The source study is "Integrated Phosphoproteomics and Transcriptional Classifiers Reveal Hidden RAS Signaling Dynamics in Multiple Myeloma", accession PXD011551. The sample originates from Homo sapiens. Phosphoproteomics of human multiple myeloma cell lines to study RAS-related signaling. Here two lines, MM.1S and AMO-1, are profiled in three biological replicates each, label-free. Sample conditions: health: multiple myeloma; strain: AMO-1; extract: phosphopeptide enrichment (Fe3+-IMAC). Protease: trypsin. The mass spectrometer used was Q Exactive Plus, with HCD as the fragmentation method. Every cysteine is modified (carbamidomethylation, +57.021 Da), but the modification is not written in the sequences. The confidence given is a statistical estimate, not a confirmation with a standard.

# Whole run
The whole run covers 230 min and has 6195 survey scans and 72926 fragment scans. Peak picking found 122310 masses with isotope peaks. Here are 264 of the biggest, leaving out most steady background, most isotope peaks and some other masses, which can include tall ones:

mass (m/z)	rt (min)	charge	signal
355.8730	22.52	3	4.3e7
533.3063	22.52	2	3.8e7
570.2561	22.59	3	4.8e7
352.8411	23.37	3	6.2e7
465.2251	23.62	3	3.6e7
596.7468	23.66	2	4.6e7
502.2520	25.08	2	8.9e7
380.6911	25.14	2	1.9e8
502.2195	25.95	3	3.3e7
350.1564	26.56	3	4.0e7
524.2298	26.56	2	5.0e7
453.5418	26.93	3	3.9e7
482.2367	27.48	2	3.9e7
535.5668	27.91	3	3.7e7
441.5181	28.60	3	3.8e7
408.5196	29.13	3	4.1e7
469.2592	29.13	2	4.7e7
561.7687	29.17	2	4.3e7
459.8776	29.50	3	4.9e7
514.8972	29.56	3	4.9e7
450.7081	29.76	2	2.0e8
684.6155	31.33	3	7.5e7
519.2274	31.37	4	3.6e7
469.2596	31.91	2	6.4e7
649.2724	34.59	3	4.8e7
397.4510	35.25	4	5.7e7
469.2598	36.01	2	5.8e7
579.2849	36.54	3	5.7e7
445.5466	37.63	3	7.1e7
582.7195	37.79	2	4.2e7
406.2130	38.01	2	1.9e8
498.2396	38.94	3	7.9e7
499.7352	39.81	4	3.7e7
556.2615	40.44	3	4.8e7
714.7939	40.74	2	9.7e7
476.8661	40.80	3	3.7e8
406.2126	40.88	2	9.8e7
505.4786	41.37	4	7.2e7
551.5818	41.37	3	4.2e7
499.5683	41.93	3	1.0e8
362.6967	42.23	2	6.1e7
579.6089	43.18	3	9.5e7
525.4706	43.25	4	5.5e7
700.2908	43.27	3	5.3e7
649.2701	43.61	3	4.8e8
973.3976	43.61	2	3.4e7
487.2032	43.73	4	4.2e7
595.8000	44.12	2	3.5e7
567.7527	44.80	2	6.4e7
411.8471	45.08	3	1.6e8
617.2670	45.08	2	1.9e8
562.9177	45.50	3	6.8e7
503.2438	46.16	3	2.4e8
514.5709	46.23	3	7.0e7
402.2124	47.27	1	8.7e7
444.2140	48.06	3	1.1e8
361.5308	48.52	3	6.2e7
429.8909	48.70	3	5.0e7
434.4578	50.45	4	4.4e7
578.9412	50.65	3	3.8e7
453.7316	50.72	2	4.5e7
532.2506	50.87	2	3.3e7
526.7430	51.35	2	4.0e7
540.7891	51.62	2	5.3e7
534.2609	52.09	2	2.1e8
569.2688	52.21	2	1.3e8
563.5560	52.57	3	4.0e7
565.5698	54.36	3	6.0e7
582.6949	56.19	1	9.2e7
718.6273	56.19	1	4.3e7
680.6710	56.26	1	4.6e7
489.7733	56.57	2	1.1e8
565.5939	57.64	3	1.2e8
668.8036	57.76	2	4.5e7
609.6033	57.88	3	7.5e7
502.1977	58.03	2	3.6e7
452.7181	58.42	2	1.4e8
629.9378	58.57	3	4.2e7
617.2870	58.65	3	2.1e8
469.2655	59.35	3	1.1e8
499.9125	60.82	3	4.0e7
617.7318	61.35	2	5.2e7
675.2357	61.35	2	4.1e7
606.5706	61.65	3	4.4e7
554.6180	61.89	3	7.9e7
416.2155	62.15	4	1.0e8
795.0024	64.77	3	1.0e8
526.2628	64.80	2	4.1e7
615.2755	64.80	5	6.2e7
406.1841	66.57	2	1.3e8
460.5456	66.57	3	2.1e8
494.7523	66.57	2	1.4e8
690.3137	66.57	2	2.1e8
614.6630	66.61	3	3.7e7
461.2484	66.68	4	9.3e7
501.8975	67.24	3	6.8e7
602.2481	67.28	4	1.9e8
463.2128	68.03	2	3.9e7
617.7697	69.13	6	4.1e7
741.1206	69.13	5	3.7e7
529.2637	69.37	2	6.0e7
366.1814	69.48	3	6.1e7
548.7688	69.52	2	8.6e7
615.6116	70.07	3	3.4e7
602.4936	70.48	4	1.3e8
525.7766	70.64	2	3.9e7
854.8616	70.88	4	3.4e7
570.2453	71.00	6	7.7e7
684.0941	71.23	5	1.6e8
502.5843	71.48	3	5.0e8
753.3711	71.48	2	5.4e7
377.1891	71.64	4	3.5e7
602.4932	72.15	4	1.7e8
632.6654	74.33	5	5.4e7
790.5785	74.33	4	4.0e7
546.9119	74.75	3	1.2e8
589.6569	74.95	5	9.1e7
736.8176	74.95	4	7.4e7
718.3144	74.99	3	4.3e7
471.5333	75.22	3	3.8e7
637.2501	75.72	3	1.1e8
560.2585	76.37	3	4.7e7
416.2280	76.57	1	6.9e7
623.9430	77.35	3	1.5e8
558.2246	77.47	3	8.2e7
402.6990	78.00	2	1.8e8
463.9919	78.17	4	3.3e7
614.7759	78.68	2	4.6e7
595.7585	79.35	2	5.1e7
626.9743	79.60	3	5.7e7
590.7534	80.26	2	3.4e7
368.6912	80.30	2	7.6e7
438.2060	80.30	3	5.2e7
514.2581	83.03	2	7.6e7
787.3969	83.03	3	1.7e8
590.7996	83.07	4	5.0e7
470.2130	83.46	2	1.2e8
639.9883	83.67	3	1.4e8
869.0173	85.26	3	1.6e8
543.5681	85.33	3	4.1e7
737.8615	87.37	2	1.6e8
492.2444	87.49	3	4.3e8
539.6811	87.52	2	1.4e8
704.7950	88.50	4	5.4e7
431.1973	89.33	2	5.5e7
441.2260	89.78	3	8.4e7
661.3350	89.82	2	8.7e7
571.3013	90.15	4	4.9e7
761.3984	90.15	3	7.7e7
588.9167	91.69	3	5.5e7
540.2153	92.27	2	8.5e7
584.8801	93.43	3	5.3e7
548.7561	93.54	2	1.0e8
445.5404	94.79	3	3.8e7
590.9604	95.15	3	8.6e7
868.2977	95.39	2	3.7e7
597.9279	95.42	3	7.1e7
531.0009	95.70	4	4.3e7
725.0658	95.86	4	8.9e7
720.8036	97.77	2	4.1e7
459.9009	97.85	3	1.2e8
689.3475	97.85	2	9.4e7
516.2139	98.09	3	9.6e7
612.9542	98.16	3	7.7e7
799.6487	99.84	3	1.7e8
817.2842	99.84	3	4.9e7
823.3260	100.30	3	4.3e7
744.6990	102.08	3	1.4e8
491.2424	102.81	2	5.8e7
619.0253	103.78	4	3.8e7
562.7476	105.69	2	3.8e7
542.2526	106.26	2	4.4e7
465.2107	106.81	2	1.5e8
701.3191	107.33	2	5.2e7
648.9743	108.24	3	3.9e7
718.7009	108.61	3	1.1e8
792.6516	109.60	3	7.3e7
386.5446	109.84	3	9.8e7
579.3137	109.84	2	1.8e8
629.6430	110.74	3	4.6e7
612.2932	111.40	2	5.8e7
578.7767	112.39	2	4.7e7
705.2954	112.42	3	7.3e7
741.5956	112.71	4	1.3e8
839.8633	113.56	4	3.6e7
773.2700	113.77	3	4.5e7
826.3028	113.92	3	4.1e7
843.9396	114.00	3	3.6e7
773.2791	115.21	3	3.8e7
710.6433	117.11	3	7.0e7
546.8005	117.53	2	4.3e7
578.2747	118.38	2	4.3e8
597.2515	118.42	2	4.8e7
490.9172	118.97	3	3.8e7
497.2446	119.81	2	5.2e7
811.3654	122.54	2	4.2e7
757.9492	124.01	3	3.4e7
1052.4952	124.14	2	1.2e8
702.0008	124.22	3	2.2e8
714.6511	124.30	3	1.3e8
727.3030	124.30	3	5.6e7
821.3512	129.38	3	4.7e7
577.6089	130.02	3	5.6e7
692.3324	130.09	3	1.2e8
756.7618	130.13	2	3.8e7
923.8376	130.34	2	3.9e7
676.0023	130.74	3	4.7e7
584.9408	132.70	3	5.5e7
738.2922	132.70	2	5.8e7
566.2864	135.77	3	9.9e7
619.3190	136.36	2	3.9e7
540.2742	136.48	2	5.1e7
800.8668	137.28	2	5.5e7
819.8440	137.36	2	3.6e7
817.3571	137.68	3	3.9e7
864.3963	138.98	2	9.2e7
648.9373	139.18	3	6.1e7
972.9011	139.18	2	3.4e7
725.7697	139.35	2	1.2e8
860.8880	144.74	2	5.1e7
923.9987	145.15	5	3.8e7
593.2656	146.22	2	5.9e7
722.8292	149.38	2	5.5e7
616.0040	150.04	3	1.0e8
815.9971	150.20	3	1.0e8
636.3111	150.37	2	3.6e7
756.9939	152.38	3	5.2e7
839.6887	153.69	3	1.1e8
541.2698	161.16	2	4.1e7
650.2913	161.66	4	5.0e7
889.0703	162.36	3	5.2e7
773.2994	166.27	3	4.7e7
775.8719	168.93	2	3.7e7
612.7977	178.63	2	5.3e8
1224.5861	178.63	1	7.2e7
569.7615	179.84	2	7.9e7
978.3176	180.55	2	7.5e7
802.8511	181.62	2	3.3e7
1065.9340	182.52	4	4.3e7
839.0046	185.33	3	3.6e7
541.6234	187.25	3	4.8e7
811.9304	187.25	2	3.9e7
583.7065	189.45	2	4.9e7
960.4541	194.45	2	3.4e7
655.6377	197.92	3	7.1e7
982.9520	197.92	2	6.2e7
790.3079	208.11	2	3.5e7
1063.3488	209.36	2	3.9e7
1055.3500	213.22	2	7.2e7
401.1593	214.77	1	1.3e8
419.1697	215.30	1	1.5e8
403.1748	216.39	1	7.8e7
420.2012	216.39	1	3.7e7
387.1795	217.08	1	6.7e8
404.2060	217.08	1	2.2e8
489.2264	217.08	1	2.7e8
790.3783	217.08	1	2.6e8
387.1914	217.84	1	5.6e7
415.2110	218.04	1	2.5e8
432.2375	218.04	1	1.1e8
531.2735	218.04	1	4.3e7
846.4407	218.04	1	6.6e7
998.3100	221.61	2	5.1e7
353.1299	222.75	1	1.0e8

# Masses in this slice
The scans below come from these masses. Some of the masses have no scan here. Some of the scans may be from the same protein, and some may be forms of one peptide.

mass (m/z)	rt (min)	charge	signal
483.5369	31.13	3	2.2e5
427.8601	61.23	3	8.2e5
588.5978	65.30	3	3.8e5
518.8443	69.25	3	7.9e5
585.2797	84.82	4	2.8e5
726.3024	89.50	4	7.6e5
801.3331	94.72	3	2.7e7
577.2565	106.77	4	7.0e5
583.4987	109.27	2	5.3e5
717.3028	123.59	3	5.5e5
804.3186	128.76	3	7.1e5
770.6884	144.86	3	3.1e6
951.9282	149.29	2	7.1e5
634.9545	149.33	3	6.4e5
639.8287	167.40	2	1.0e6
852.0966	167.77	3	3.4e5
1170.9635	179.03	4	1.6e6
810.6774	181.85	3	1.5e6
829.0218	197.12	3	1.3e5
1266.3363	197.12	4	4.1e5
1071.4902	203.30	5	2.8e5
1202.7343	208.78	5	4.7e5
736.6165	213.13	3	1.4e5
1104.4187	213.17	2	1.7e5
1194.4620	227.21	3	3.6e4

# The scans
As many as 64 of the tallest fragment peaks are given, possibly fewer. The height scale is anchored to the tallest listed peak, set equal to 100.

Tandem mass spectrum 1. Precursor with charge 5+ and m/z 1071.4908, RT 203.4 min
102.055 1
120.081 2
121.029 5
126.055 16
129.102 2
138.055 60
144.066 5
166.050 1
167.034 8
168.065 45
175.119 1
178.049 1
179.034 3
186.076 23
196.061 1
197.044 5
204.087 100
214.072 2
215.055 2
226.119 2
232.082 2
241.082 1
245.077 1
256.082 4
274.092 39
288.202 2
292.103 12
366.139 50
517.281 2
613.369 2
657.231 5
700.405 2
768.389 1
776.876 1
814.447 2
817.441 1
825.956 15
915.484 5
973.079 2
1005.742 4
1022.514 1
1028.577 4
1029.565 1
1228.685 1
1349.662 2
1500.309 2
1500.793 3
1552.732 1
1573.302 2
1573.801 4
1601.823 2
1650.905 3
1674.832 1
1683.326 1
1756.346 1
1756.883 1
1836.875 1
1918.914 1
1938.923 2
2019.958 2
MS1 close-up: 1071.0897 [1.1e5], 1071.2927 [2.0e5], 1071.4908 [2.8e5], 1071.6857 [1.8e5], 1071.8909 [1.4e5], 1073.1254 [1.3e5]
Suggested sequence: RSNYTPITNVPPEVTVLTNSPVELR with an N-glycan of about 2556 Da, composition not settled, taking the precursor as the M+1 isotope peak (good)
From: HLA class II histocompatibility antigen, DR alpha chain (HLA-DRA, P01903)
Matched peaks: 102.055 = Imm-E | 138.055 = HexNAc fragment oxonium | 144.066 = HexNAc fragment oxonium | 168.065 = HexNAc-2H2O oxonium | 175.119 = y(1) | 186.076 = HexNAc-H2O oxonium | 204.087 = HexNAc oxonium | 288.202 = y(2) | 366.139 = HexHexNAc oxonium | 613.369 = y(5) | 700.405 = y(6) | 814.447 = y(7) | 817.441 = y(15)-NH3++ | 825.956 = y(15)++ | 915.484 = y(8) | 1028.577 = y(9) | 1228.685 = y(11) | 1500.309 = Y1++ | 1601.823 = Y2++ | 1650.905 = y(15)

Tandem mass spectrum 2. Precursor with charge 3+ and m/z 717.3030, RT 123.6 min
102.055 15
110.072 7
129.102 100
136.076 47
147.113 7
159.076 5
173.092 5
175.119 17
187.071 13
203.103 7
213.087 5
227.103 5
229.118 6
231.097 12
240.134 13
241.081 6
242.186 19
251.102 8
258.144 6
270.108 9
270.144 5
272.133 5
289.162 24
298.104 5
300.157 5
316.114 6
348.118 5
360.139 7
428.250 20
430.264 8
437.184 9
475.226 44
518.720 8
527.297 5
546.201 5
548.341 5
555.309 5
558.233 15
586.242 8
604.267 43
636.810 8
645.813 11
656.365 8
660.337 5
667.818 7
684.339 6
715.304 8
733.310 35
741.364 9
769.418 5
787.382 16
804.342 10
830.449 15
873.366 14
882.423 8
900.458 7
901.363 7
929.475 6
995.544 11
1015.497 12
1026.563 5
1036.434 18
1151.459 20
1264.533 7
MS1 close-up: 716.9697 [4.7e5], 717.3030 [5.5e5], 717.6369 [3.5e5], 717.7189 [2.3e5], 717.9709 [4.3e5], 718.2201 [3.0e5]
Suggested sequence: LKTEEGEIDYS(ph)AEEGENR at M+1 (firm)
From: Heterogeneous nuclear ribonucleoprotein L-like (HNRNPLL, Q8WVV9)
Matched peaks: 102.055 = Imm-E | 136.076 = Imm-Y | 159.076 = internal EG-CO | 175.119 = y(1) | 187.071 = internal EG | 203.103 = internal TE-CO | 213.087 = internal TE-H2O | 229.118 = internal ID | 231.097 = internal TE | 242.186 = b(2) | 272.133 = y(2)-NH3 | 289.162 = y(2) | 298.104 = internal EEG-H2O | 300.157 = internal GEI | 316.114 = internal EEG | 360.139 = internal TEE | 437.184 = y(8)-H3PO4++ | 475.226 = y(4) | 518.720 = y(9)-H3PO4++ | 604.267 = y(5) | 715.304 = y(6)-H2O | 733.310 = y(6) | 787.382 = b(7) | 804.342 = y(7) | 873.366 = y(8)-H3PO4 | 900.458 = b(8) | 1015.497 = b(9) | 1036.434 = y(9)-H3PO4 | 1151.459 = y(10)-H3PO4 | 1264.533 = y(11)-H3PO4

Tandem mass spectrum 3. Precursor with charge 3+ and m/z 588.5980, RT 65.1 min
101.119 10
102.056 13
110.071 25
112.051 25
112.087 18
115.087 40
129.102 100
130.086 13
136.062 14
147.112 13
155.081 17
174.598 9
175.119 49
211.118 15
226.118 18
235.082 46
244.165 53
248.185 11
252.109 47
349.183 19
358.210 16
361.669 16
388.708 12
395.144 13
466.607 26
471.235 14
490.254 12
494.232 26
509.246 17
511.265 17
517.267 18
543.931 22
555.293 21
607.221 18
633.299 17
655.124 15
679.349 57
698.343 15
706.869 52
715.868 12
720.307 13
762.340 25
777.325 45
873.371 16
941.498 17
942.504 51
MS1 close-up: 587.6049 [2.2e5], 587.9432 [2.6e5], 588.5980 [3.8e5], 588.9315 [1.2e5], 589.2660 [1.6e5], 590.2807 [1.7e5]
Suggested sequence: ARS(ph)PDLGPQEQM(ox)NPK (firm)
From: Zinc finger and SCAN domain-containing protein 29 (ZSCAN29, Q8IWY8)
Matched peaks: 102.056 = Imm-E | 112.087 = Imm-R-NH3 | 129.102 = y(1)-H2O | 130.086 = y(1)-NH3 | 147.112 = y(1) | 211.118 = b(2)-NH3 | 244.165 = y(2) | 358.210 = y(3) | 388.708 = b(8)-H3PO4++ | 395.144 = b(3) | 494.232 = y(8)++ | 509.246 = b(5)-H3PO4 | 607.221 = b(5) | 633.299 = y(5) | 679.349 = b(7)-H3PO4 | 698.343 = y(6)-CH4SO | 720.307 = b(6) | 762.340 = y(6) | 777.325 = b(7) | 873.371 = y(7)-NH3

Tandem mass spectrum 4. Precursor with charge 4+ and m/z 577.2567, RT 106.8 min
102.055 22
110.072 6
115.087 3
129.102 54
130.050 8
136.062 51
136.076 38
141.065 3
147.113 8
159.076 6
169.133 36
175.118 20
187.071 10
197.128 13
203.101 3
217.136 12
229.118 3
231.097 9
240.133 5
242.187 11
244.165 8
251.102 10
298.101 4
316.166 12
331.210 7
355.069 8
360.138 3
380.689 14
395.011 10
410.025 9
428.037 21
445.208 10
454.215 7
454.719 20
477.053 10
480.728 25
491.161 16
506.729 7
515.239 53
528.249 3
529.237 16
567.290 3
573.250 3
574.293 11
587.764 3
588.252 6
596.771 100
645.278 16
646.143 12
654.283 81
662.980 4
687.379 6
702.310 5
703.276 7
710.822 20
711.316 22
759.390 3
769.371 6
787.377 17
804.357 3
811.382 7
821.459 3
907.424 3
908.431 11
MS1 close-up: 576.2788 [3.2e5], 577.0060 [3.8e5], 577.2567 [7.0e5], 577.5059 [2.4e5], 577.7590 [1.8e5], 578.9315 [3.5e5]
Suggested sequence: LKTEEGEIDYS(ph)AEEGENRR at M+1 (good)
From: Heterogeneous nuclear ribonucleoprotein L-like (HNRNPLL, Q8WVV9)
Matched peaks: 102.055 = Imm-E | 136.076 = Imm-Y | 159.076 = internal EG-CO | 175.118 = y(1) | 187.071 = internal EG | 203.101 = internal TE-CO | 229.118 = internal ID | 231.097 = internal TE | 242.187 = b(2) | 316.166 = y(5)++ | 360.138 = internal TEE | 380.689 = y(6)++ | 445.208 = y(7)++ | 480.728 = y(8)++ | 515.239 = y(9)-H3PO4++ | 596.771 = y(10)-H3PO4++ | 654.283 = y(11)-H3PO4++ | 703.276 = y(11)++ | 710.822 = y(12)-H3PO4++ | 759.390 = a(7) | 769.371 = b(7)-H2O | 787.377 = b(7)

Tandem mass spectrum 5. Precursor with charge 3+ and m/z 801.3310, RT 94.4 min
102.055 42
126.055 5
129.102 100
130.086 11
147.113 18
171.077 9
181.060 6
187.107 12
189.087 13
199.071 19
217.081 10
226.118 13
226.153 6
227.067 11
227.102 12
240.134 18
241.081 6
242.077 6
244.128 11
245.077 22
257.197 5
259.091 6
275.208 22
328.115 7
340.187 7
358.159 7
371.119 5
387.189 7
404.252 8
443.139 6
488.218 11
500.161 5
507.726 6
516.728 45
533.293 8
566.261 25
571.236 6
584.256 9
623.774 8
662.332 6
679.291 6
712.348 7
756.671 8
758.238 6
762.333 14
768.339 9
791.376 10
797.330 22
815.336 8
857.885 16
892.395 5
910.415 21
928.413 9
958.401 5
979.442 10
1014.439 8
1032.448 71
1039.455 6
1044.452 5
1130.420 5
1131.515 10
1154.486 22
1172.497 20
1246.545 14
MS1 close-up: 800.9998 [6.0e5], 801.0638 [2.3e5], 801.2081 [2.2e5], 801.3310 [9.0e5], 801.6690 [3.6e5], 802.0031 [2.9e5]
Suggested sequence: unassigned

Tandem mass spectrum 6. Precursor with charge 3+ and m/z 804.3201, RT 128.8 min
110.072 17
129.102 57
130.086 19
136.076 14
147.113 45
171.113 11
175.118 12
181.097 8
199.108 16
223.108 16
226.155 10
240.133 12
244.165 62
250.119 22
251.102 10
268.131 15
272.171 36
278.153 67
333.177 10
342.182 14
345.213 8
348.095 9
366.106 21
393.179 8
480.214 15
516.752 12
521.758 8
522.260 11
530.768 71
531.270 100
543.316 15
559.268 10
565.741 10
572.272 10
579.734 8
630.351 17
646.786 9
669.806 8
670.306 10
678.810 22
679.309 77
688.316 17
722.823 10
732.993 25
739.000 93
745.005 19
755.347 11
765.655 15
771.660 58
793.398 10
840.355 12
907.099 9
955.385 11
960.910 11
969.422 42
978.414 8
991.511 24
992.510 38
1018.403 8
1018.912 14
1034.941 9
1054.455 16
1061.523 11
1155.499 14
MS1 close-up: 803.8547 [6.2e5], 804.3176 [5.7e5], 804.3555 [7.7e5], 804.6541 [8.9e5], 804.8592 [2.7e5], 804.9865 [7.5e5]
Suggested sequence: RRVS(ph)S(ph)DEEHTVDSCISDMK (good)
From: Ubiquitin carboxyl-terminal hydrolase 34 (USP34, Q70CQ2)
Matched peaks: 110.072 = Imm-H | 129.102 = y(1)-H2O | 130.086 = y(1)-NH3 | 147.113 = y(1) | 278.153 = y(2) | 393.179 = y(3) | 480.214 = y(4) | 579.734 = b(9)-H3PO4++ | 646.786 = y(11)++ | 771.660 = parent-H3PO4+++ | 840.355 = y(7) | 955.385 = y(8) | 1018.403 = b(17)-H3PO4++ | 1018.912 = b(17)-H3PO4++ M+1 | 1054.455 = y(9) | 1155.499 = y(10)

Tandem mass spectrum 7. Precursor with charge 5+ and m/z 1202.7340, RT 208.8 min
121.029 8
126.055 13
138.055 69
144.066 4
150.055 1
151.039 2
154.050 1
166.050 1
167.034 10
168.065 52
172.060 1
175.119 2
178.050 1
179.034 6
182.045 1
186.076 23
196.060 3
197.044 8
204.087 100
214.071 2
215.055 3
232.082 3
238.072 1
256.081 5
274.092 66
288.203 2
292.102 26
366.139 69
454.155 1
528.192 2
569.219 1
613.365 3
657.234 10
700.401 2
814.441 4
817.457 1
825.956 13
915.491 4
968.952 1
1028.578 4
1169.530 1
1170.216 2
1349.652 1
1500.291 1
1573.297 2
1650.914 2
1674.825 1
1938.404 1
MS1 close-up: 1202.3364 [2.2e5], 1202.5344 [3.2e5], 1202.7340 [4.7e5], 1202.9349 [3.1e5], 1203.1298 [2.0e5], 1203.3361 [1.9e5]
Suggested sequence: RSNYTPITNVPPEVTVLTNSPVELR carrying about 3211 Da of N-glycan of unsettled composition, taking the precursor as the M+2 isotope peak (good)
From: HLA class II histocompatibility antigen, DR alpha chain (HLA-DRA, P01903)
Matched peaks: 138.055 = HexNAc fragment oxonium | 144.066 = HexNAc fragment oxonium | 168.065 = HexNAc-2H2O oxonium | 175.119 = y(1) | 186.076 = HexNAc-H2O oxonium | 204.087 = HexNAc oxonium | 274.092 = NeuAc-H2O oxonium | 288.203 = y(2) | 292.102 = NeuAc oxonium | 366.139 = HexHexNAc oxonium | 528.192 = Hex2HexNAc oxonium | 613.365 = y(5) | 657.234 = HexHexNAcNeuAc oxonium | 700.401 = y(6) | 814.441 = y(7) | 817.457 = y(15)-NH3++ | 825.956 = y(15)++ | 915.491 = y(8) | 1028.578 = y(9) | 1500.291 = Y1++ | 1573.297 = Y1+Fuc++ | 1650.914 = y(15)

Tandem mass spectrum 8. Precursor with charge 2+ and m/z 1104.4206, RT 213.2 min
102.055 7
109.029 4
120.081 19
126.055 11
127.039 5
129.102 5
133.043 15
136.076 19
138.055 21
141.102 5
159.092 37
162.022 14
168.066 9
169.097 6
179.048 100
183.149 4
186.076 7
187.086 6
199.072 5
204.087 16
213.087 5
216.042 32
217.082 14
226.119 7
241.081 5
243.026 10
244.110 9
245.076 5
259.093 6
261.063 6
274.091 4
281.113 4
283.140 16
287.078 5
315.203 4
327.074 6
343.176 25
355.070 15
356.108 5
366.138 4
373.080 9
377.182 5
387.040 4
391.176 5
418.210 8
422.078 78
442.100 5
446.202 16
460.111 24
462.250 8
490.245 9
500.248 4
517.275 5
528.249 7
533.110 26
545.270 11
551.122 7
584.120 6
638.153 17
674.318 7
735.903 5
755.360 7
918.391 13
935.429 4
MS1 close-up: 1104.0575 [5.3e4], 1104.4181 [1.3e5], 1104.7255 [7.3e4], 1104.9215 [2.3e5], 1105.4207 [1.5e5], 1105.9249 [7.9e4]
Suggested sequence: VGWFPANYVEEDYSEY(ph)C (good)
From: Proto-oncogene vav (VAV1, P15498)
Matched peaks: 102.055 = Imm-E | 120.081 = Imm-F | 129.102 = a(2) | 133.043 = Imm-C(cam) | 136.076 = Imm-Y | 141.102 = internal PA-CO | 159.092 = Imm-W | 169.097 = internal PA | 179.048 = y(1) | 199.072 = internal SE-H2O | 216.042 = Imm-Y(ph) | 217.082 = internal SE | 241.081 = internal EE-H2O | 244.110 = internal GW | 245.076 = internal ED | 259.093 = internal EE | 283.140 = internal PAN | 343.176 = b(3) | 355.070 = internal EY(ph)-H2O | 373.080 = internal EY(ph) | 377.182 = internal NYV | 391.176 = internal GWF | 422.078 = y(2) | 442.100 = internal SEY(ph)-H2O | 446.202 = internal PANY | 460.111 = internal SEY(ph) | 462.250 = a(4) | 490.245 = b(4) | 533.110 = y(3)-H2O | 545.270 = internal PANYV | 551.122 = y(3) | 638.153 = y(4) | 674.318 = internal PANYVE

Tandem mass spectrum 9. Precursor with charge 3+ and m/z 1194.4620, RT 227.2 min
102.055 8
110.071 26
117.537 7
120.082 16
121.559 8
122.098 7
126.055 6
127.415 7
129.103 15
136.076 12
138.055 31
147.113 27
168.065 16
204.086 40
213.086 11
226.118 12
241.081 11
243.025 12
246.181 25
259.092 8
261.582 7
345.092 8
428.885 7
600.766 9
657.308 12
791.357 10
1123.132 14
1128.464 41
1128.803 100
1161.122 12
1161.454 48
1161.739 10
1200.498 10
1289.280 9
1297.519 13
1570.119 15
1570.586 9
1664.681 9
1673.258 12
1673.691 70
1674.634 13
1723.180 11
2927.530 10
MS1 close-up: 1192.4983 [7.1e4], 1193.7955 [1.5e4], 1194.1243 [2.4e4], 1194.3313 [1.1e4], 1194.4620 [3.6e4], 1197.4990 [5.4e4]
Suggested sequence: no confident match

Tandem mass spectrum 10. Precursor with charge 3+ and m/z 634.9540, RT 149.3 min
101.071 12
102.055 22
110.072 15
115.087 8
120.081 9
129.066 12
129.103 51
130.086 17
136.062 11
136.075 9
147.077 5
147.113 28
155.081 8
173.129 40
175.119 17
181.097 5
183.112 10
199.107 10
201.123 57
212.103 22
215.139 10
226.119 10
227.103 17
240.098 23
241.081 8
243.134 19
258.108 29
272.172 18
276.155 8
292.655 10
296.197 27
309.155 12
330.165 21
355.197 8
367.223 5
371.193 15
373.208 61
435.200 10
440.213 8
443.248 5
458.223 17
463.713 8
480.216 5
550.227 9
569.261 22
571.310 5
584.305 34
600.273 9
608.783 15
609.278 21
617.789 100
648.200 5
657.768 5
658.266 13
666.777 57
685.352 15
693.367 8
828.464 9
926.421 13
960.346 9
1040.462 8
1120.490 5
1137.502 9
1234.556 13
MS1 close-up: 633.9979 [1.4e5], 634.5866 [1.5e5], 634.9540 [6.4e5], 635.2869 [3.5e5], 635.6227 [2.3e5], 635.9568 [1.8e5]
Suggested sequence: ISLEQPPNGS(ph)DTPNPEK (firm)
From: Probable ATP-dependent RNA helicase DDX20 (DDX20, Q9UHI6)
Matched peaks: 101.071 = Imm-Q | 102.055 = Imm-E | 129.103 = y(1)-H2O | 130.086 = y(1)-NH3 | 147.113 = y(1) | 173.129 = a(2) | 181.097 = internal TP-H2O | 183.112 = b(2)-H2O | 199.107 = internal TP | 201.123 = b(2) | 212.103 = internal PN | 215.139 = internal LE-CO | 226.119 = internal QP | 227.103 = internal PE | 240.098 = internal EQ-H2O | 243.134 = internal LE | 258.108 = internal EQ | 276.155 = y(2) | 292.655 = y(5)++ | 296.197 = b(3)-H2O | 309.155 = internal PPN | 330.165 = internal SLE | 355.197 = y(3)-H2O | 371.193 = internal LEQ | 373.208 = y(3) | 435.200 = y(8)-H3PO4++ | 443.248 = b(4) | 458.223 = internal SLEQ | 463.713 = y(9)-H3PO4++ | 569.261 = y(11)-H3PO4++ | 571.310 = b(5) | 584.305 = y(5) | 617.789 = y(12)-H3PO4++ | 648.200 = internal PPNGS(ph)D | 657.768 = y(12)-H2O++ | 658.266 = y(12)-NH3++ | 666.777 = y(12)++ | 685.352 = y(6) | 926.421 = y(9)-H3PO4 | 1040.462 = y(10)-H3PO4

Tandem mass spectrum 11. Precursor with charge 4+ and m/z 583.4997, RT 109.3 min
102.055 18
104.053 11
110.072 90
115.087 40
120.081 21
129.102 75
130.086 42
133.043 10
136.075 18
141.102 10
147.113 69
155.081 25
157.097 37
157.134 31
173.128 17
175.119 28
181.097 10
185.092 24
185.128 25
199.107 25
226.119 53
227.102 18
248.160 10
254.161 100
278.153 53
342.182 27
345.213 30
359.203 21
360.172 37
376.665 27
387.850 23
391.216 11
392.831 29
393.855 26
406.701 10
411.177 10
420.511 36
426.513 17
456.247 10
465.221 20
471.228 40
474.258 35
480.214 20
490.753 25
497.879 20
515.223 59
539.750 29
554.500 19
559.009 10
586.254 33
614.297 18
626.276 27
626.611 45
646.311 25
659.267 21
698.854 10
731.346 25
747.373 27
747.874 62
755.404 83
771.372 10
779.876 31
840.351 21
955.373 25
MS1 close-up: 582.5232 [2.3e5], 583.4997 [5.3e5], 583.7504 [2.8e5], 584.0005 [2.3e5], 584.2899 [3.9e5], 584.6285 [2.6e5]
Against scan 6, the neutral mass is about 79.97 Da lighter. Shared peaks include that scan's y(1), y(2), y(4) and y(7).
Suggested sequence: RRVSS(ph)DEEHTVDSCISDMK (tentative); RRVS(ph)SDEEHTVDSCISDMK (tentative)
Same sequence; the site is what is uncertain.
From: Ubiquitin carboxyl-terminal hydrolase 34 (USP34, Q70CQ2)
Matched peaks (best match): 102.055 = Imm-E | 104.053 = Imm-M | 110.072 = Imm-H | 129.102 = y(1)-H2O | 130.086 = y(1)-NH3 | 133.043 = Imm-C(cam) | 147.113 = y(1) | 278.153 = y(2) | 342.182 = b(6)-H3PO4++ | 392.831 = b(9)+++ | 406.701 = b(7)-H3PO4++ | 426.513 = b(10)+++ | 471.228 = b(8)-H3PO4++ | 480.214 = y(4) | 497.879 = b(12)+++ | 539.750 = b(9)-H3PO4++ | 559.009 = parent-H3PO4++++ | 840.351 = y(7)

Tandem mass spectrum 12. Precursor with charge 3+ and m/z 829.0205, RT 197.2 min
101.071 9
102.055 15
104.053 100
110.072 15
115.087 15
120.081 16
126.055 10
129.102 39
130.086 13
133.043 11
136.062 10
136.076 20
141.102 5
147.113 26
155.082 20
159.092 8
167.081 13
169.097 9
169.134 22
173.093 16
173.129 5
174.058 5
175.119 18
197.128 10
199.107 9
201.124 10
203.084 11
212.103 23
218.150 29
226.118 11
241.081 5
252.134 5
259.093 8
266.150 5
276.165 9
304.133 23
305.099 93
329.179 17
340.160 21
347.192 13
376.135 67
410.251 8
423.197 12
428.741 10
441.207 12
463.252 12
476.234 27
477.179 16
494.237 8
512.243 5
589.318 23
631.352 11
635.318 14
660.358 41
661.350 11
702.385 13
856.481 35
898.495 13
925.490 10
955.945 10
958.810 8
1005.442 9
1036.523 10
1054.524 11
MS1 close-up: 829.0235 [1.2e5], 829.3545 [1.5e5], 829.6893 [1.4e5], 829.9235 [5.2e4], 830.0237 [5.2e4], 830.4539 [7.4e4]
Suggested sequence: (ac)-MMATPNQTACNAES(ph)PVALEEAK (firm)
From: Protein HEXIM2 (HEXIM2, Q96MH2)
Matched peaks: 101.071 = Imm-Q | 102.055 = Imm-E | 104.053 = Imm-M | 129.102 = y(1)-H2O | 130.086 = y(1)-NH3 | 133.043 = Imm-C(cam) | 147.113 = y(1) | 155.082 = internal AT-H2O | 169.134 = internal PV-CO | 173.093 = internal AT | 174.058 = b(1) | 197.128 = internal PV | 199.107 = internal TP | 201.124 = y(2)-NH3 | 203.084 = internal MA | 212.103 = internal PN | 218.150 = y(2) | 241.081 = internal EE-H2O | 259.093 = internal EE | 304.133 = internal MAT | 305.099 = b(2) | 329.179 = y(3)-H2O | 340.160 = internal PNQ | 347.192 = y(3) | 376.135 = b(3) | 428.741 = y(8)++ | 441.207 = internal TPNQ | 463.252 = y(9)-H3PO4++ | 476.234 = y(4) | 477.179 = b(4) | 512.243 = y(9)++ | 589.318 = y(5) | 660.358 = y(6) | 856.481 = y(8) | 925.490 = y(9)-H3PO4 | 955.945 = y(18)-H3PO4++

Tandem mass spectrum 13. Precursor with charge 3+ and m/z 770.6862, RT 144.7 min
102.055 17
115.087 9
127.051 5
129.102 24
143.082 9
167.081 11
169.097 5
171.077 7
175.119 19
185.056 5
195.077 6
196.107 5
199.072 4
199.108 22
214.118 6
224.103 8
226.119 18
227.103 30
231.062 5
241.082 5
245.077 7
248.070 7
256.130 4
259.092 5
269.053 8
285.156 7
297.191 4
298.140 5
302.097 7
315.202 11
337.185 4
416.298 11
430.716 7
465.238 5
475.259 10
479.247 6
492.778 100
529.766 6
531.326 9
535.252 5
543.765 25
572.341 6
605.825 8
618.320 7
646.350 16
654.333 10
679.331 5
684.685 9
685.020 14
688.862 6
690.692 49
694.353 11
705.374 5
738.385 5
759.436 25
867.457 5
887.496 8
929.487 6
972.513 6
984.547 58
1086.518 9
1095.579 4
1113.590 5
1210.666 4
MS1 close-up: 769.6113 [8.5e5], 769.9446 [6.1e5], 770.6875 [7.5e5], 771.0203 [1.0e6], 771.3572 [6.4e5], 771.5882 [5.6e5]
Suggested sequence: TS(ph)PLKDNPS(ph)PEPQLDDIKR (firm)
From: ELL-associated factor 1 (EAF1, Q96JC9)
Matched peaks: 102.055 = Imm-E | 171.077 = b(2)-H3PO4 | 175.119 = y(1) | 199.108 = internal PE-CO | 226.119 = internal PQ | 227.103 = internal PE | 231.062 = internal DD | 269.053 = b(2) | 416.298 = y(3) | 492.778 = y(8)++ | 531.326 = y(4) | 605.825 = y(10)++ | 646.350 = y(5) | 688.862 = y(12)-H3PO4++ | 738.385 = b(7)-H3PO4 | 759.436 = y(6) | 887.496 = y(7) | 972.513 = y(17)-H3PO4++ | 984.547 = y(8) | 1095.579 = y(9)-H2O | 1113.590 = y(9)

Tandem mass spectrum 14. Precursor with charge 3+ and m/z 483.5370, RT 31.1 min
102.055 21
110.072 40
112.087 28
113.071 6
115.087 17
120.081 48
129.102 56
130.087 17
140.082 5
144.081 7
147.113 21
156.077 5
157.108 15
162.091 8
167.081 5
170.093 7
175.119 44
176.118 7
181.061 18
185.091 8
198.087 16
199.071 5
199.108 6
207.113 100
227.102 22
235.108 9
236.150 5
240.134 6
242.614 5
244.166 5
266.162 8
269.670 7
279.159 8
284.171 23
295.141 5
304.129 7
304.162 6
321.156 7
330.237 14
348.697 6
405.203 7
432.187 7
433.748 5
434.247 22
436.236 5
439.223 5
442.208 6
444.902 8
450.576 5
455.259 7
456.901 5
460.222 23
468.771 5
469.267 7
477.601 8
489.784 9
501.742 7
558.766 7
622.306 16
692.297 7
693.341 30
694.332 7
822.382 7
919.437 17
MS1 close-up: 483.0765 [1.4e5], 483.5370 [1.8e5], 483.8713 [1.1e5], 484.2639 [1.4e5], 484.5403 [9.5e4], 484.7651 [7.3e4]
Suggested sequence: SFS(ph)QPEAGGSHHK (good)
From: Heterogeneous nuclear ribonucleoprotein L-like (HNRNPLL, Q8WVV9)
Matched peaks: 102.055 = Imm-E | 110.072 = Imm-H | 120.081 = Imm-F | 129.102 = y(1)-H2O | 130.087 = y(1)-NH3 | 147.113 = y(1) | 199.108 = internal PE-CO | 207.113 = a(2) | 227.102 = internal PE | 235.108 = b(2) | 266.162 = y(2)-H2O | 284.171 = y(2) | 304.129 = b(3)-H3PO4 | 432.187 = b(4)-H3PO4 | 460.222 = y(9)++ | 558.766 = y(11)-H3PO4++ | 622.306 = y(6) | 693.341 = y(7) | 822.382 = y(8) | 919.437 = y(9)

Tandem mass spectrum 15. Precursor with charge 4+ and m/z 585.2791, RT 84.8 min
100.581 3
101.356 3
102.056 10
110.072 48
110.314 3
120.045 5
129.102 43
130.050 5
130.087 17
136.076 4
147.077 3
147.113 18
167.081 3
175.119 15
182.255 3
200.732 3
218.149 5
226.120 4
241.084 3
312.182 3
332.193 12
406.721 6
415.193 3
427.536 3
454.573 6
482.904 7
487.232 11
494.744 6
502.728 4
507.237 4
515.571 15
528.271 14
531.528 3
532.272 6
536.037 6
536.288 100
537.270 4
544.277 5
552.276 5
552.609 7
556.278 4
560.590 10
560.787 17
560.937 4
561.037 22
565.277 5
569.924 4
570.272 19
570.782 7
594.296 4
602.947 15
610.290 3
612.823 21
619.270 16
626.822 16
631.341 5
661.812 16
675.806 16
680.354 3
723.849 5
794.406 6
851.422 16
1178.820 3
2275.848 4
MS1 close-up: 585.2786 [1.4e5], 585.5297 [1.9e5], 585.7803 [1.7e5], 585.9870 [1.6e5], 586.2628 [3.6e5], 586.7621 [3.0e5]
Suggested sequence: SSRPIRDSS(ph)GNLHGYVAEGGAK (speculative); SSRPIRDS(ph)SGNLHGYVAEGGAK (speculative); S(ph)SRPIRDSSGNLHGYVAEGGAK (speculative); SS(ph)RPIRDSSGNLHGYVAEGGAK (speculative)
Same sequence; the site is what is uncertain.
From: Aldehyde dehydrogenase family 16 member A1 (ALDH16A1, Q8IZ83)
Matched peaks (best match): 102.056 = Imm-E | 110.072 = Imm-H | 129.102 = y(1)-H2O | 130.087 = y(1)-NH3 | 136.076 = Imm-Y | 147.077 = a(2) | 147.113 = y(1) | 218.149 = y(2) | 332.193 = y(4) | 406.721 = b(7)++ | 494.744 = y(10)++ | 515.571 = b(14)+++ | 532.272 = y(6) | 560.787 = parent-H3PO4++++ | 561.037 = parent-H3PO4++++ M+1 | 569.924 = b(15)+++ | 602.947 = b(16)+++ | 619.270 = b(11)++ | 626.822 = b(12)-H3PO4++ | 631.341 = y(7) | 675.806 = b(12)++ | 794.406 = y(8) | 851.422 = y(9)

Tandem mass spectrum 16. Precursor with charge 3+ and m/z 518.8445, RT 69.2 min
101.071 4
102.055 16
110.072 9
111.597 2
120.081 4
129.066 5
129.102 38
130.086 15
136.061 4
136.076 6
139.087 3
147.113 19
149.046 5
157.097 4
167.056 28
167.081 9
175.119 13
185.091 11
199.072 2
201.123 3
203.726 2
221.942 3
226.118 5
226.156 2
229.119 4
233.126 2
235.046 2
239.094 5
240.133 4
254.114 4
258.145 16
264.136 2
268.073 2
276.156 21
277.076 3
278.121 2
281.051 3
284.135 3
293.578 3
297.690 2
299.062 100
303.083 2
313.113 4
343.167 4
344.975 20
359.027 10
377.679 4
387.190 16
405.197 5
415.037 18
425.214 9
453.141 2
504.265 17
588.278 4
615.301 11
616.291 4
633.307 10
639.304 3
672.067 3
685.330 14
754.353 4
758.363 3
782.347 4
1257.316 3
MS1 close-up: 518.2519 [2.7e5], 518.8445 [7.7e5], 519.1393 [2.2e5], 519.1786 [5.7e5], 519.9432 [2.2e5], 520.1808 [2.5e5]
Suggested sequence: unknown

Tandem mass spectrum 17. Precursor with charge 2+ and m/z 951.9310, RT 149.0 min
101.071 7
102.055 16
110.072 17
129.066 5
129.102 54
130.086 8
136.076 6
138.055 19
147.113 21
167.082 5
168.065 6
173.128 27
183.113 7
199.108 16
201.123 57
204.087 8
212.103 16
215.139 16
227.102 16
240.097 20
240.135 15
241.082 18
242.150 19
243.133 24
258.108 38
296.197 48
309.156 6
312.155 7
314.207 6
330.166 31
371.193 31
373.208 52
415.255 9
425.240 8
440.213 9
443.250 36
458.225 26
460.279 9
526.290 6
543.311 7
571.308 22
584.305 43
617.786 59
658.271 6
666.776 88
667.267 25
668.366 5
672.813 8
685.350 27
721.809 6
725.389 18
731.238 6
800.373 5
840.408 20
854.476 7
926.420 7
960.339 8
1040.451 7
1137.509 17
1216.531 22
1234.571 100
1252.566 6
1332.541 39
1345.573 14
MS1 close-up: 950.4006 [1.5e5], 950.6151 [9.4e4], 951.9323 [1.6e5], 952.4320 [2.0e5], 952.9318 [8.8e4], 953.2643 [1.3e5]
Same neutral mass as scan 10, at another charge and at about the same time. Recurring here: scan 10's b(2), b(4), b(5), y(1), y(3), y(5), y(6) and y(12)++.
Suggested sequence: ISLEQPPNGS(ph)DTPNPEK (firm)
From: Probable ATP-dependent RNA helicase DDX20 (DDX20, Q9UHI6)
Matched peaks: 101.071 = Imm-Q | 102.055 = Imm-E | 129.102 = y(1)-H2O | 130.086 = y(1)-NH3 | 147.113 = y(1) | 173.128 = a(2) | 183.113 = b(2)-H2O | 199.108 = internal TP | 201.123 = b(2) | 212.103 = internal PN | 215.139 = internal LE-CO | 227.102 = internal PE | 240.097 = internal EQ-H2O | 243.133 = internal LE | 258.108 = internal EQ | 296.197 = b(3)-H2O | 309.156 = internal PPN | 312.155 = internal SLE-H2O | 314.207 = b(3) | 330.166 = internal SLE | 371.193 = internal LEQ | 373.208 = y(3) | 415.255 = a(4) | 425.240 = b(4)-H2O | 443.250 = b(4) | 458.225 = internal SLEQ | 543.311 = a(5) | 571.308 = b(5) | 584.305 = y(5) | 617.786 = y(12)-H3PO4++ | 666.776 = y(12)++ | 668.366 = b(6) | 685.350 = y(6) | 800.373 = y(7) | 926.420 = y(9)-H3PO4 | 1137.509 = y(11)-H3PO4 | 1234.571 = y(12)-H3PO4 | 1332.541 = y(12)

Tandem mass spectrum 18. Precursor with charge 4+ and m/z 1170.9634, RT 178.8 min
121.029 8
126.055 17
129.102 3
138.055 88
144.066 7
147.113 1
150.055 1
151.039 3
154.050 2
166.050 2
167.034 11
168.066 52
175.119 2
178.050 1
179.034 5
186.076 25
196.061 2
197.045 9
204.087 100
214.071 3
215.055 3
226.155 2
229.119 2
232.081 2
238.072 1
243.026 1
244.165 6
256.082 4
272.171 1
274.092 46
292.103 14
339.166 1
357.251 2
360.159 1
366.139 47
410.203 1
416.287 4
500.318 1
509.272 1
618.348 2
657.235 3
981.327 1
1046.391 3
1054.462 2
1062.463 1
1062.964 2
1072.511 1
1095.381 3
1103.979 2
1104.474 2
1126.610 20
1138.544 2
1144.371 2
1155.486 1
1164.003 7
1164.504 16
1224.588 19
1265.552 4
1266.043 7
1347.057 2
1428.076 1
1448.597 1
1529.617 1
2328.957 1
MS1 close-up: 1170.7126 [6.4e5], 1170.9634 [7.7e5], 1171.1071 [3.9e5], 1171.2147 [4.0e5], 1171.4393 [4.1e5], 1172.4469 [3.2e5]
Suggested sequence: unknown

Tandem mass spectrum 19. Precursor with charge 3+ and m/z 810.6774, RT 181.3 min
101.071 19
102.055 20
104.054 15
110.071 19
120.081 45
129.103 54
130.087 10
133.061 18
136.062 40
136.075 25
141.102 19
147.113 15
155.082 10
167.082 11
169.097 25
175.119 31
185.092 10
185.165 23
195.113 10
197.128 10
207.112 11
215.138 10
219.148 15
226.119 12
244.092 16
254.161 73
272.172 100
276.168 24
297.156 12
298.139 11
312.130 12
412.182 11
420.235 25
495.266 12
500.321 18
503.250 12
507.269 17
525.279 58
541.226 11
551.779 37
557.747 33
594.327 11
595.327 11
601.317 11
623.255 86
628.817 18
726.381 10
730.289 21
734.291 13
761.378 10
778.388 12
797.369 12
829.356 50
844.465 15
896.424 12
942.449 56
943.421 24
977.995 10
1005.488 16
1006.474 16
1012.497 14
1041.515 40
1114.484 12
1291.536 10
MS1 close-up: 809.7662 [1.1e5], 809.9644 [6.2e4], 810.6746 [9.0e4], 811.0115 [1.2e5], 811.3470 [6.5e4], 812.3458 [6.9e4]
Suggested sequence: RPPS(ph)PDVIVLS(ph)DNEQPSS(ph)PR (good); RPPS(ph)PDVIVLS(ph)DNEQPS(ph)SPR (speculative)
Same sequence; the site is what is uncertain.
From: Transcriptional repressor p66-alpha (GATAD2A, Q86YP4)
Matched peaks (best match): 101.071 = Imm-Q | 102.055 = Imm-E | 167.082 = internal PS-H2O | 175.119 = y(1) | 185.092 = internal PS | 195.113 = internal PP | 226.119 = internal QP | 244.092 = internal NE | 254.161 = b(2) | 272.172 = y(2) | 312.130 = y(5)++ | 420.235 = b(4)-H3PO4 | 525.279 = y(5)-H3PO4 | 623.255 = y(5) | 730.289 = b(6) | 734.291 = y(6)-NH3 | 829.356 = b(7) | 844.465 = b(8)-H3PO4 | 896.424 = y(8)-H3PO4 | 942.449 = b(8) | 1041.515 = b(9) | 1291.536 = y(11)-H3PO4

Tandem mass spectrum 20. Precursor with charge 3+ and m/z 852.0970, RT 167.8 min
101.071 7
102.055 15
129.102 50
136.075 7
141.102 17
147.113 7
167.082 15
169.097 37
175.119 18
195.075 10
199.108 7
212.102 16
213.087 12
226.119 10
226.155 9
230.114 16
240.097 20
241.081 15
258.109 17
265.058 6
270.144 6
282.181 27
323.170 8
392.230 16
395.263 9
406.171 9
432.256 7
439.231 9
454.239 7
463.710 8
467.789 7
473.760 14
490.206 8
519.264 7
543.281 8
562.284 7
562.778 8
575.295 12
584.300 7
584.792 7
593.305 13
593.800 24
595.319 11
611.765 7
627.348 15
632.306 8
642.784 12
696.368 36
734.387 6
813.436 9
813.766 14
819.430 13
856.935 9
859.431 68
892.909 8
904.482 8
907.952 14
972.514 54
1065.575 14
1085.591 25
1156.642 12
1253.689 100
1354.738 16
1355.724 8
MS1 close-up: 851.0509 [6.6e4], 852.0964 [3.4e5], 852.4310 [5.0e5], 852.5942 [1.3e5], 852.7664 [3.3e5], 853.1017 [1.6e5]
Suggested sequence: QEPS(ph)PKPNNKTPAILYTYSGLR (firm)
From: Cleavage and polyadenylation specificity factor subunit 7 (CPSF7, Q8N684)
Matched peaks: 101.071 = a(1) | 102.055 = Imm-E | 136.075 = Imm-Y | 141.102 = internal PA-CO | 169.097 = internal PA | 175.119 = y(1) | 199.108 = internal TP | 212.102 = internal PN | 226.155 = internal PK | 230.114 = a(2) | 240.097 = b(2)-H2O | 241.081 = b(2)-NH3 | 258.109 = b(2) | 265.058 = internal PS(ph) | 270.144 = internal TPA | 282.181 = internal PAI | 395.263 = internal PAIL | 432.256 = y(4) | 454.239 = internal KPNN | 490.206 = internal PS(ph)PK | 595.319 = y(5) | 627.348 = y(11)++ | 642.784 = b(11)-NH3++ | 696.368 = y(6) | 819.430 = parent-H3PO4+++ | 859.431 = y(7) | 904.482 = y(16)++ | 972.514 = y(8) | 1085.591 = y(9) | 1156.642 = y(10) | 1253.689 = y(11) | 1354.738 = y(12)

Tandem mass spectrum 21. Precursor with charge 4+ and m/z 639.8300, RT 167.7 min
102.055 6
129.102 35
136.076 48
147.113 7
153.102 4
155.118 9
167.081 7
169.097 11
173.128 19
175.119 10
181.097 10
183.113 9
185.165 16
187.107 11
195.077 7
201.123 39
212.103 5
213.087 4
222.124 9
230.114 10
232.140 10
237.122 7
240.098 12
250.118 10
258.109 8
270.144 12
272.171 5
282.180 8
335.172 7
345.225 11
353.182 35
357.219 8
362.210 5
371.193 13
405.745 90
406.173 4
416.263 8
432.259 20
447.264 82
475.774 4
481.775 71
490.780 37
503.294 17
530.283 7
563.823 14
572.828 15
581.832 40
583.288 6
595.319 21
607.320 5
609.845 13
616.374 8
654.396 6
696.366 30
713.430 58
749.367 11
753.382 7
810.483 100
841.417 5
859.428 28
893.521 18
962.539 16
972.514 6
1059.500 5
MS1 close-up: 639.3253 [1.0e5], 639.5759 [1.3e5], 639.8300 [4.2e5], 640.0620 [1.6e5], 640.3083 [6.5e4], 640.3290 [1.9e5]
Suggested sequence: QEPS(ph)PKPNNKTPAILYTYSGLR at M+2 (tentative); QEPSPKPNNKT(ph)PAILYTYSGLR at M+2 (speculative)
Same sequence; the site is what is uncertain.
From: Cleavage and polyadenylation specificity factor subunit 7 (CPSF7, Q8N684)
Matched peaks (best match): 102.055 = Imm-E | 136.076 = Imm-Y | 175.119 = y(1) | 230.114 = a(2) | 240.098 = b(2)-H2O | 258.109 = b(2) | 345.225 = y(3) | 432.259 = y(4) | 595.319 = y(5) | 696.366 = y(6) | 841.417 = y(7)-H2O | 859.428 = y(7) | 972.514 = y(8)

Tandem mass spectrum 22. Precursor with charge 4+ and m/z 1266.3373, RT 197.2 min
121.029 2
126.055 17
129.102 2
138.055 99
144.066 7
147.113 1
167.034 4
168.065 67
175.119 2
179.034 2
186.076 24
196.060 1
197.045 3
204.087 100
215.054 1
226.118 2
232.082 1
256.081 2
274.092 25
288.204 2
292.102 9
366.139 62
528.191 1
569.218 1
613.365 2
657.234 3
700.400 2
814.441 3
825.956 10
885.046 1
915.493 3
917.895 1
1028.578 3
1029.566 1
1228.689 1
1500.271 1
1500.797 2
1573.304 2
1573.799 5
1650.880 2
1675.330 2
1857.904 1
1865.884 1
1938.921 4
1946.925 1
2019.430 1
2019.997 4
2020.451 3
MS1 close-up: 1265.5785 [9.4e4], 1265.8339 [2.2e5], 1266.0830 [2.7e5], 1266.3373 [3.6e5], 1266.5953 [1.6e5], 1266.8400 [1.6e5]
Suggested sequence: unidentified

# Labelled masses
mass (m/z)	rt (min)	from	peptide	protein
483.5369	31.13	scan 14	SFS(ph)QPEAGGSHHK	HNRNPLL
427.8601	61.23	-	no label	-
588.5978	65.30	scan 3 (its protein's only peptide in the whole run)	ARS(ph)PDLGPQEQM(ox)NPK	ZSCAN29 (rests on one peptide)
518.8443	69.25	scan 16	no label	-
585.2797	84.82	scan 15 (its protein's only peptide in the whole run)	SSRPIRDSS(ph)GNLHGYVAEGGAK (site uncertain)	ALDH16A1 (rests on one peptide)
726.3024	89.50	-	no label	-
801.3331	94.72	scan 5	no label	-
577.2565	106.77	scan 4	LKTEEGEIDYS(ph)AEEGENRR at M+1	HNRNPLL
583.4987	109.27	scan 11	RRVSS(ph)DEEHTVDSCISDMK (site uncertain)	USP34
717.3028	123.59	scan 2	LKTEEGEIDYS(ph)AEEGENR at M+1	HNRNPLL
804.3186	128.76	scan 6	RRVS(ph)S(ph)DEEHTVDSCISDMK	USP34
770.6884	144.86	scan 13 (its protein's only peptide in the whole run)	TS(ph)PLKDNPS(ph)PEPQLDDIKR	EAF1 (rests on one peptide)
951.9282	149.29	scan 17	ISLEQPPNGS(ph)DTPNPEK	DDX20
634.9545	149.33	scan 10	ISLEQPPNGS(ph)DTPNPEK	DDX20
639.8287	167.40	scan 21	QEPS(ph)PKPNNKTPAILYTYSGLR at M+2 (site uncertain)	CPSF7
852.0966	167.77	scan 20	QEPS(ph)PKPNNKTPAILYTYSGLR	CPSF7
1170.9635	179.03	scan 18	no label	-
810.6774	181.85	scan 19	RPPS(ph)PDVIVLS(ph)DNEQPSS(ph)PR (site uncertain)	GATAD2A
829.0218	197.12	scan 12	(ac)-MMATPNQTACNAES(ph)PVALEEAK	HEXIM2
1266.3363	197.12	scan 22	no label	-
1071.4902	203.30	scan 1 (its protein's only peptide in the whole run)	RSNYTPITNVPPEVTVLTNSPVELR, glycosylated (about 2556 Da of glycan, composition uncertain), taking the precursor as the M+1 isotope peak	HLA-DRA (rests on one peptide)
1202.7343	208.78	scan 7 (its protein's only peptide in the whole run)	RSNYTPITNVPPEVTVLTNSPVELR plus an N-glycan near 3211 Da; its composition is open, taking the precursor as the M+2 isotope peak	HLA-DRA (rests on one peptide)
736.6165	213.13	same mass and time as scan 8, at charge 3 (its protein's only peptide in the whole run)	VGWFPANYVEEDYSEY(ph)C	VAV1 (rests on one peptide)
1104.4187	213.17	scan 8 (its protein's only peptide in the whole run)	VGWFPANYVEEDYSEY(ph)C	VAV1 (rests on one peptide)
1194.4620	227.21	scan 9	no label	-

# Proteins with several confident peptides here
- Scans 2, 4 and 14: 3 peptides of Heterogeneous nuclear ribonucleoprotein L-like (HNRNPLL, Q8WVV9). These scans cover residues 25-43 and 59-71 of its 542 residues.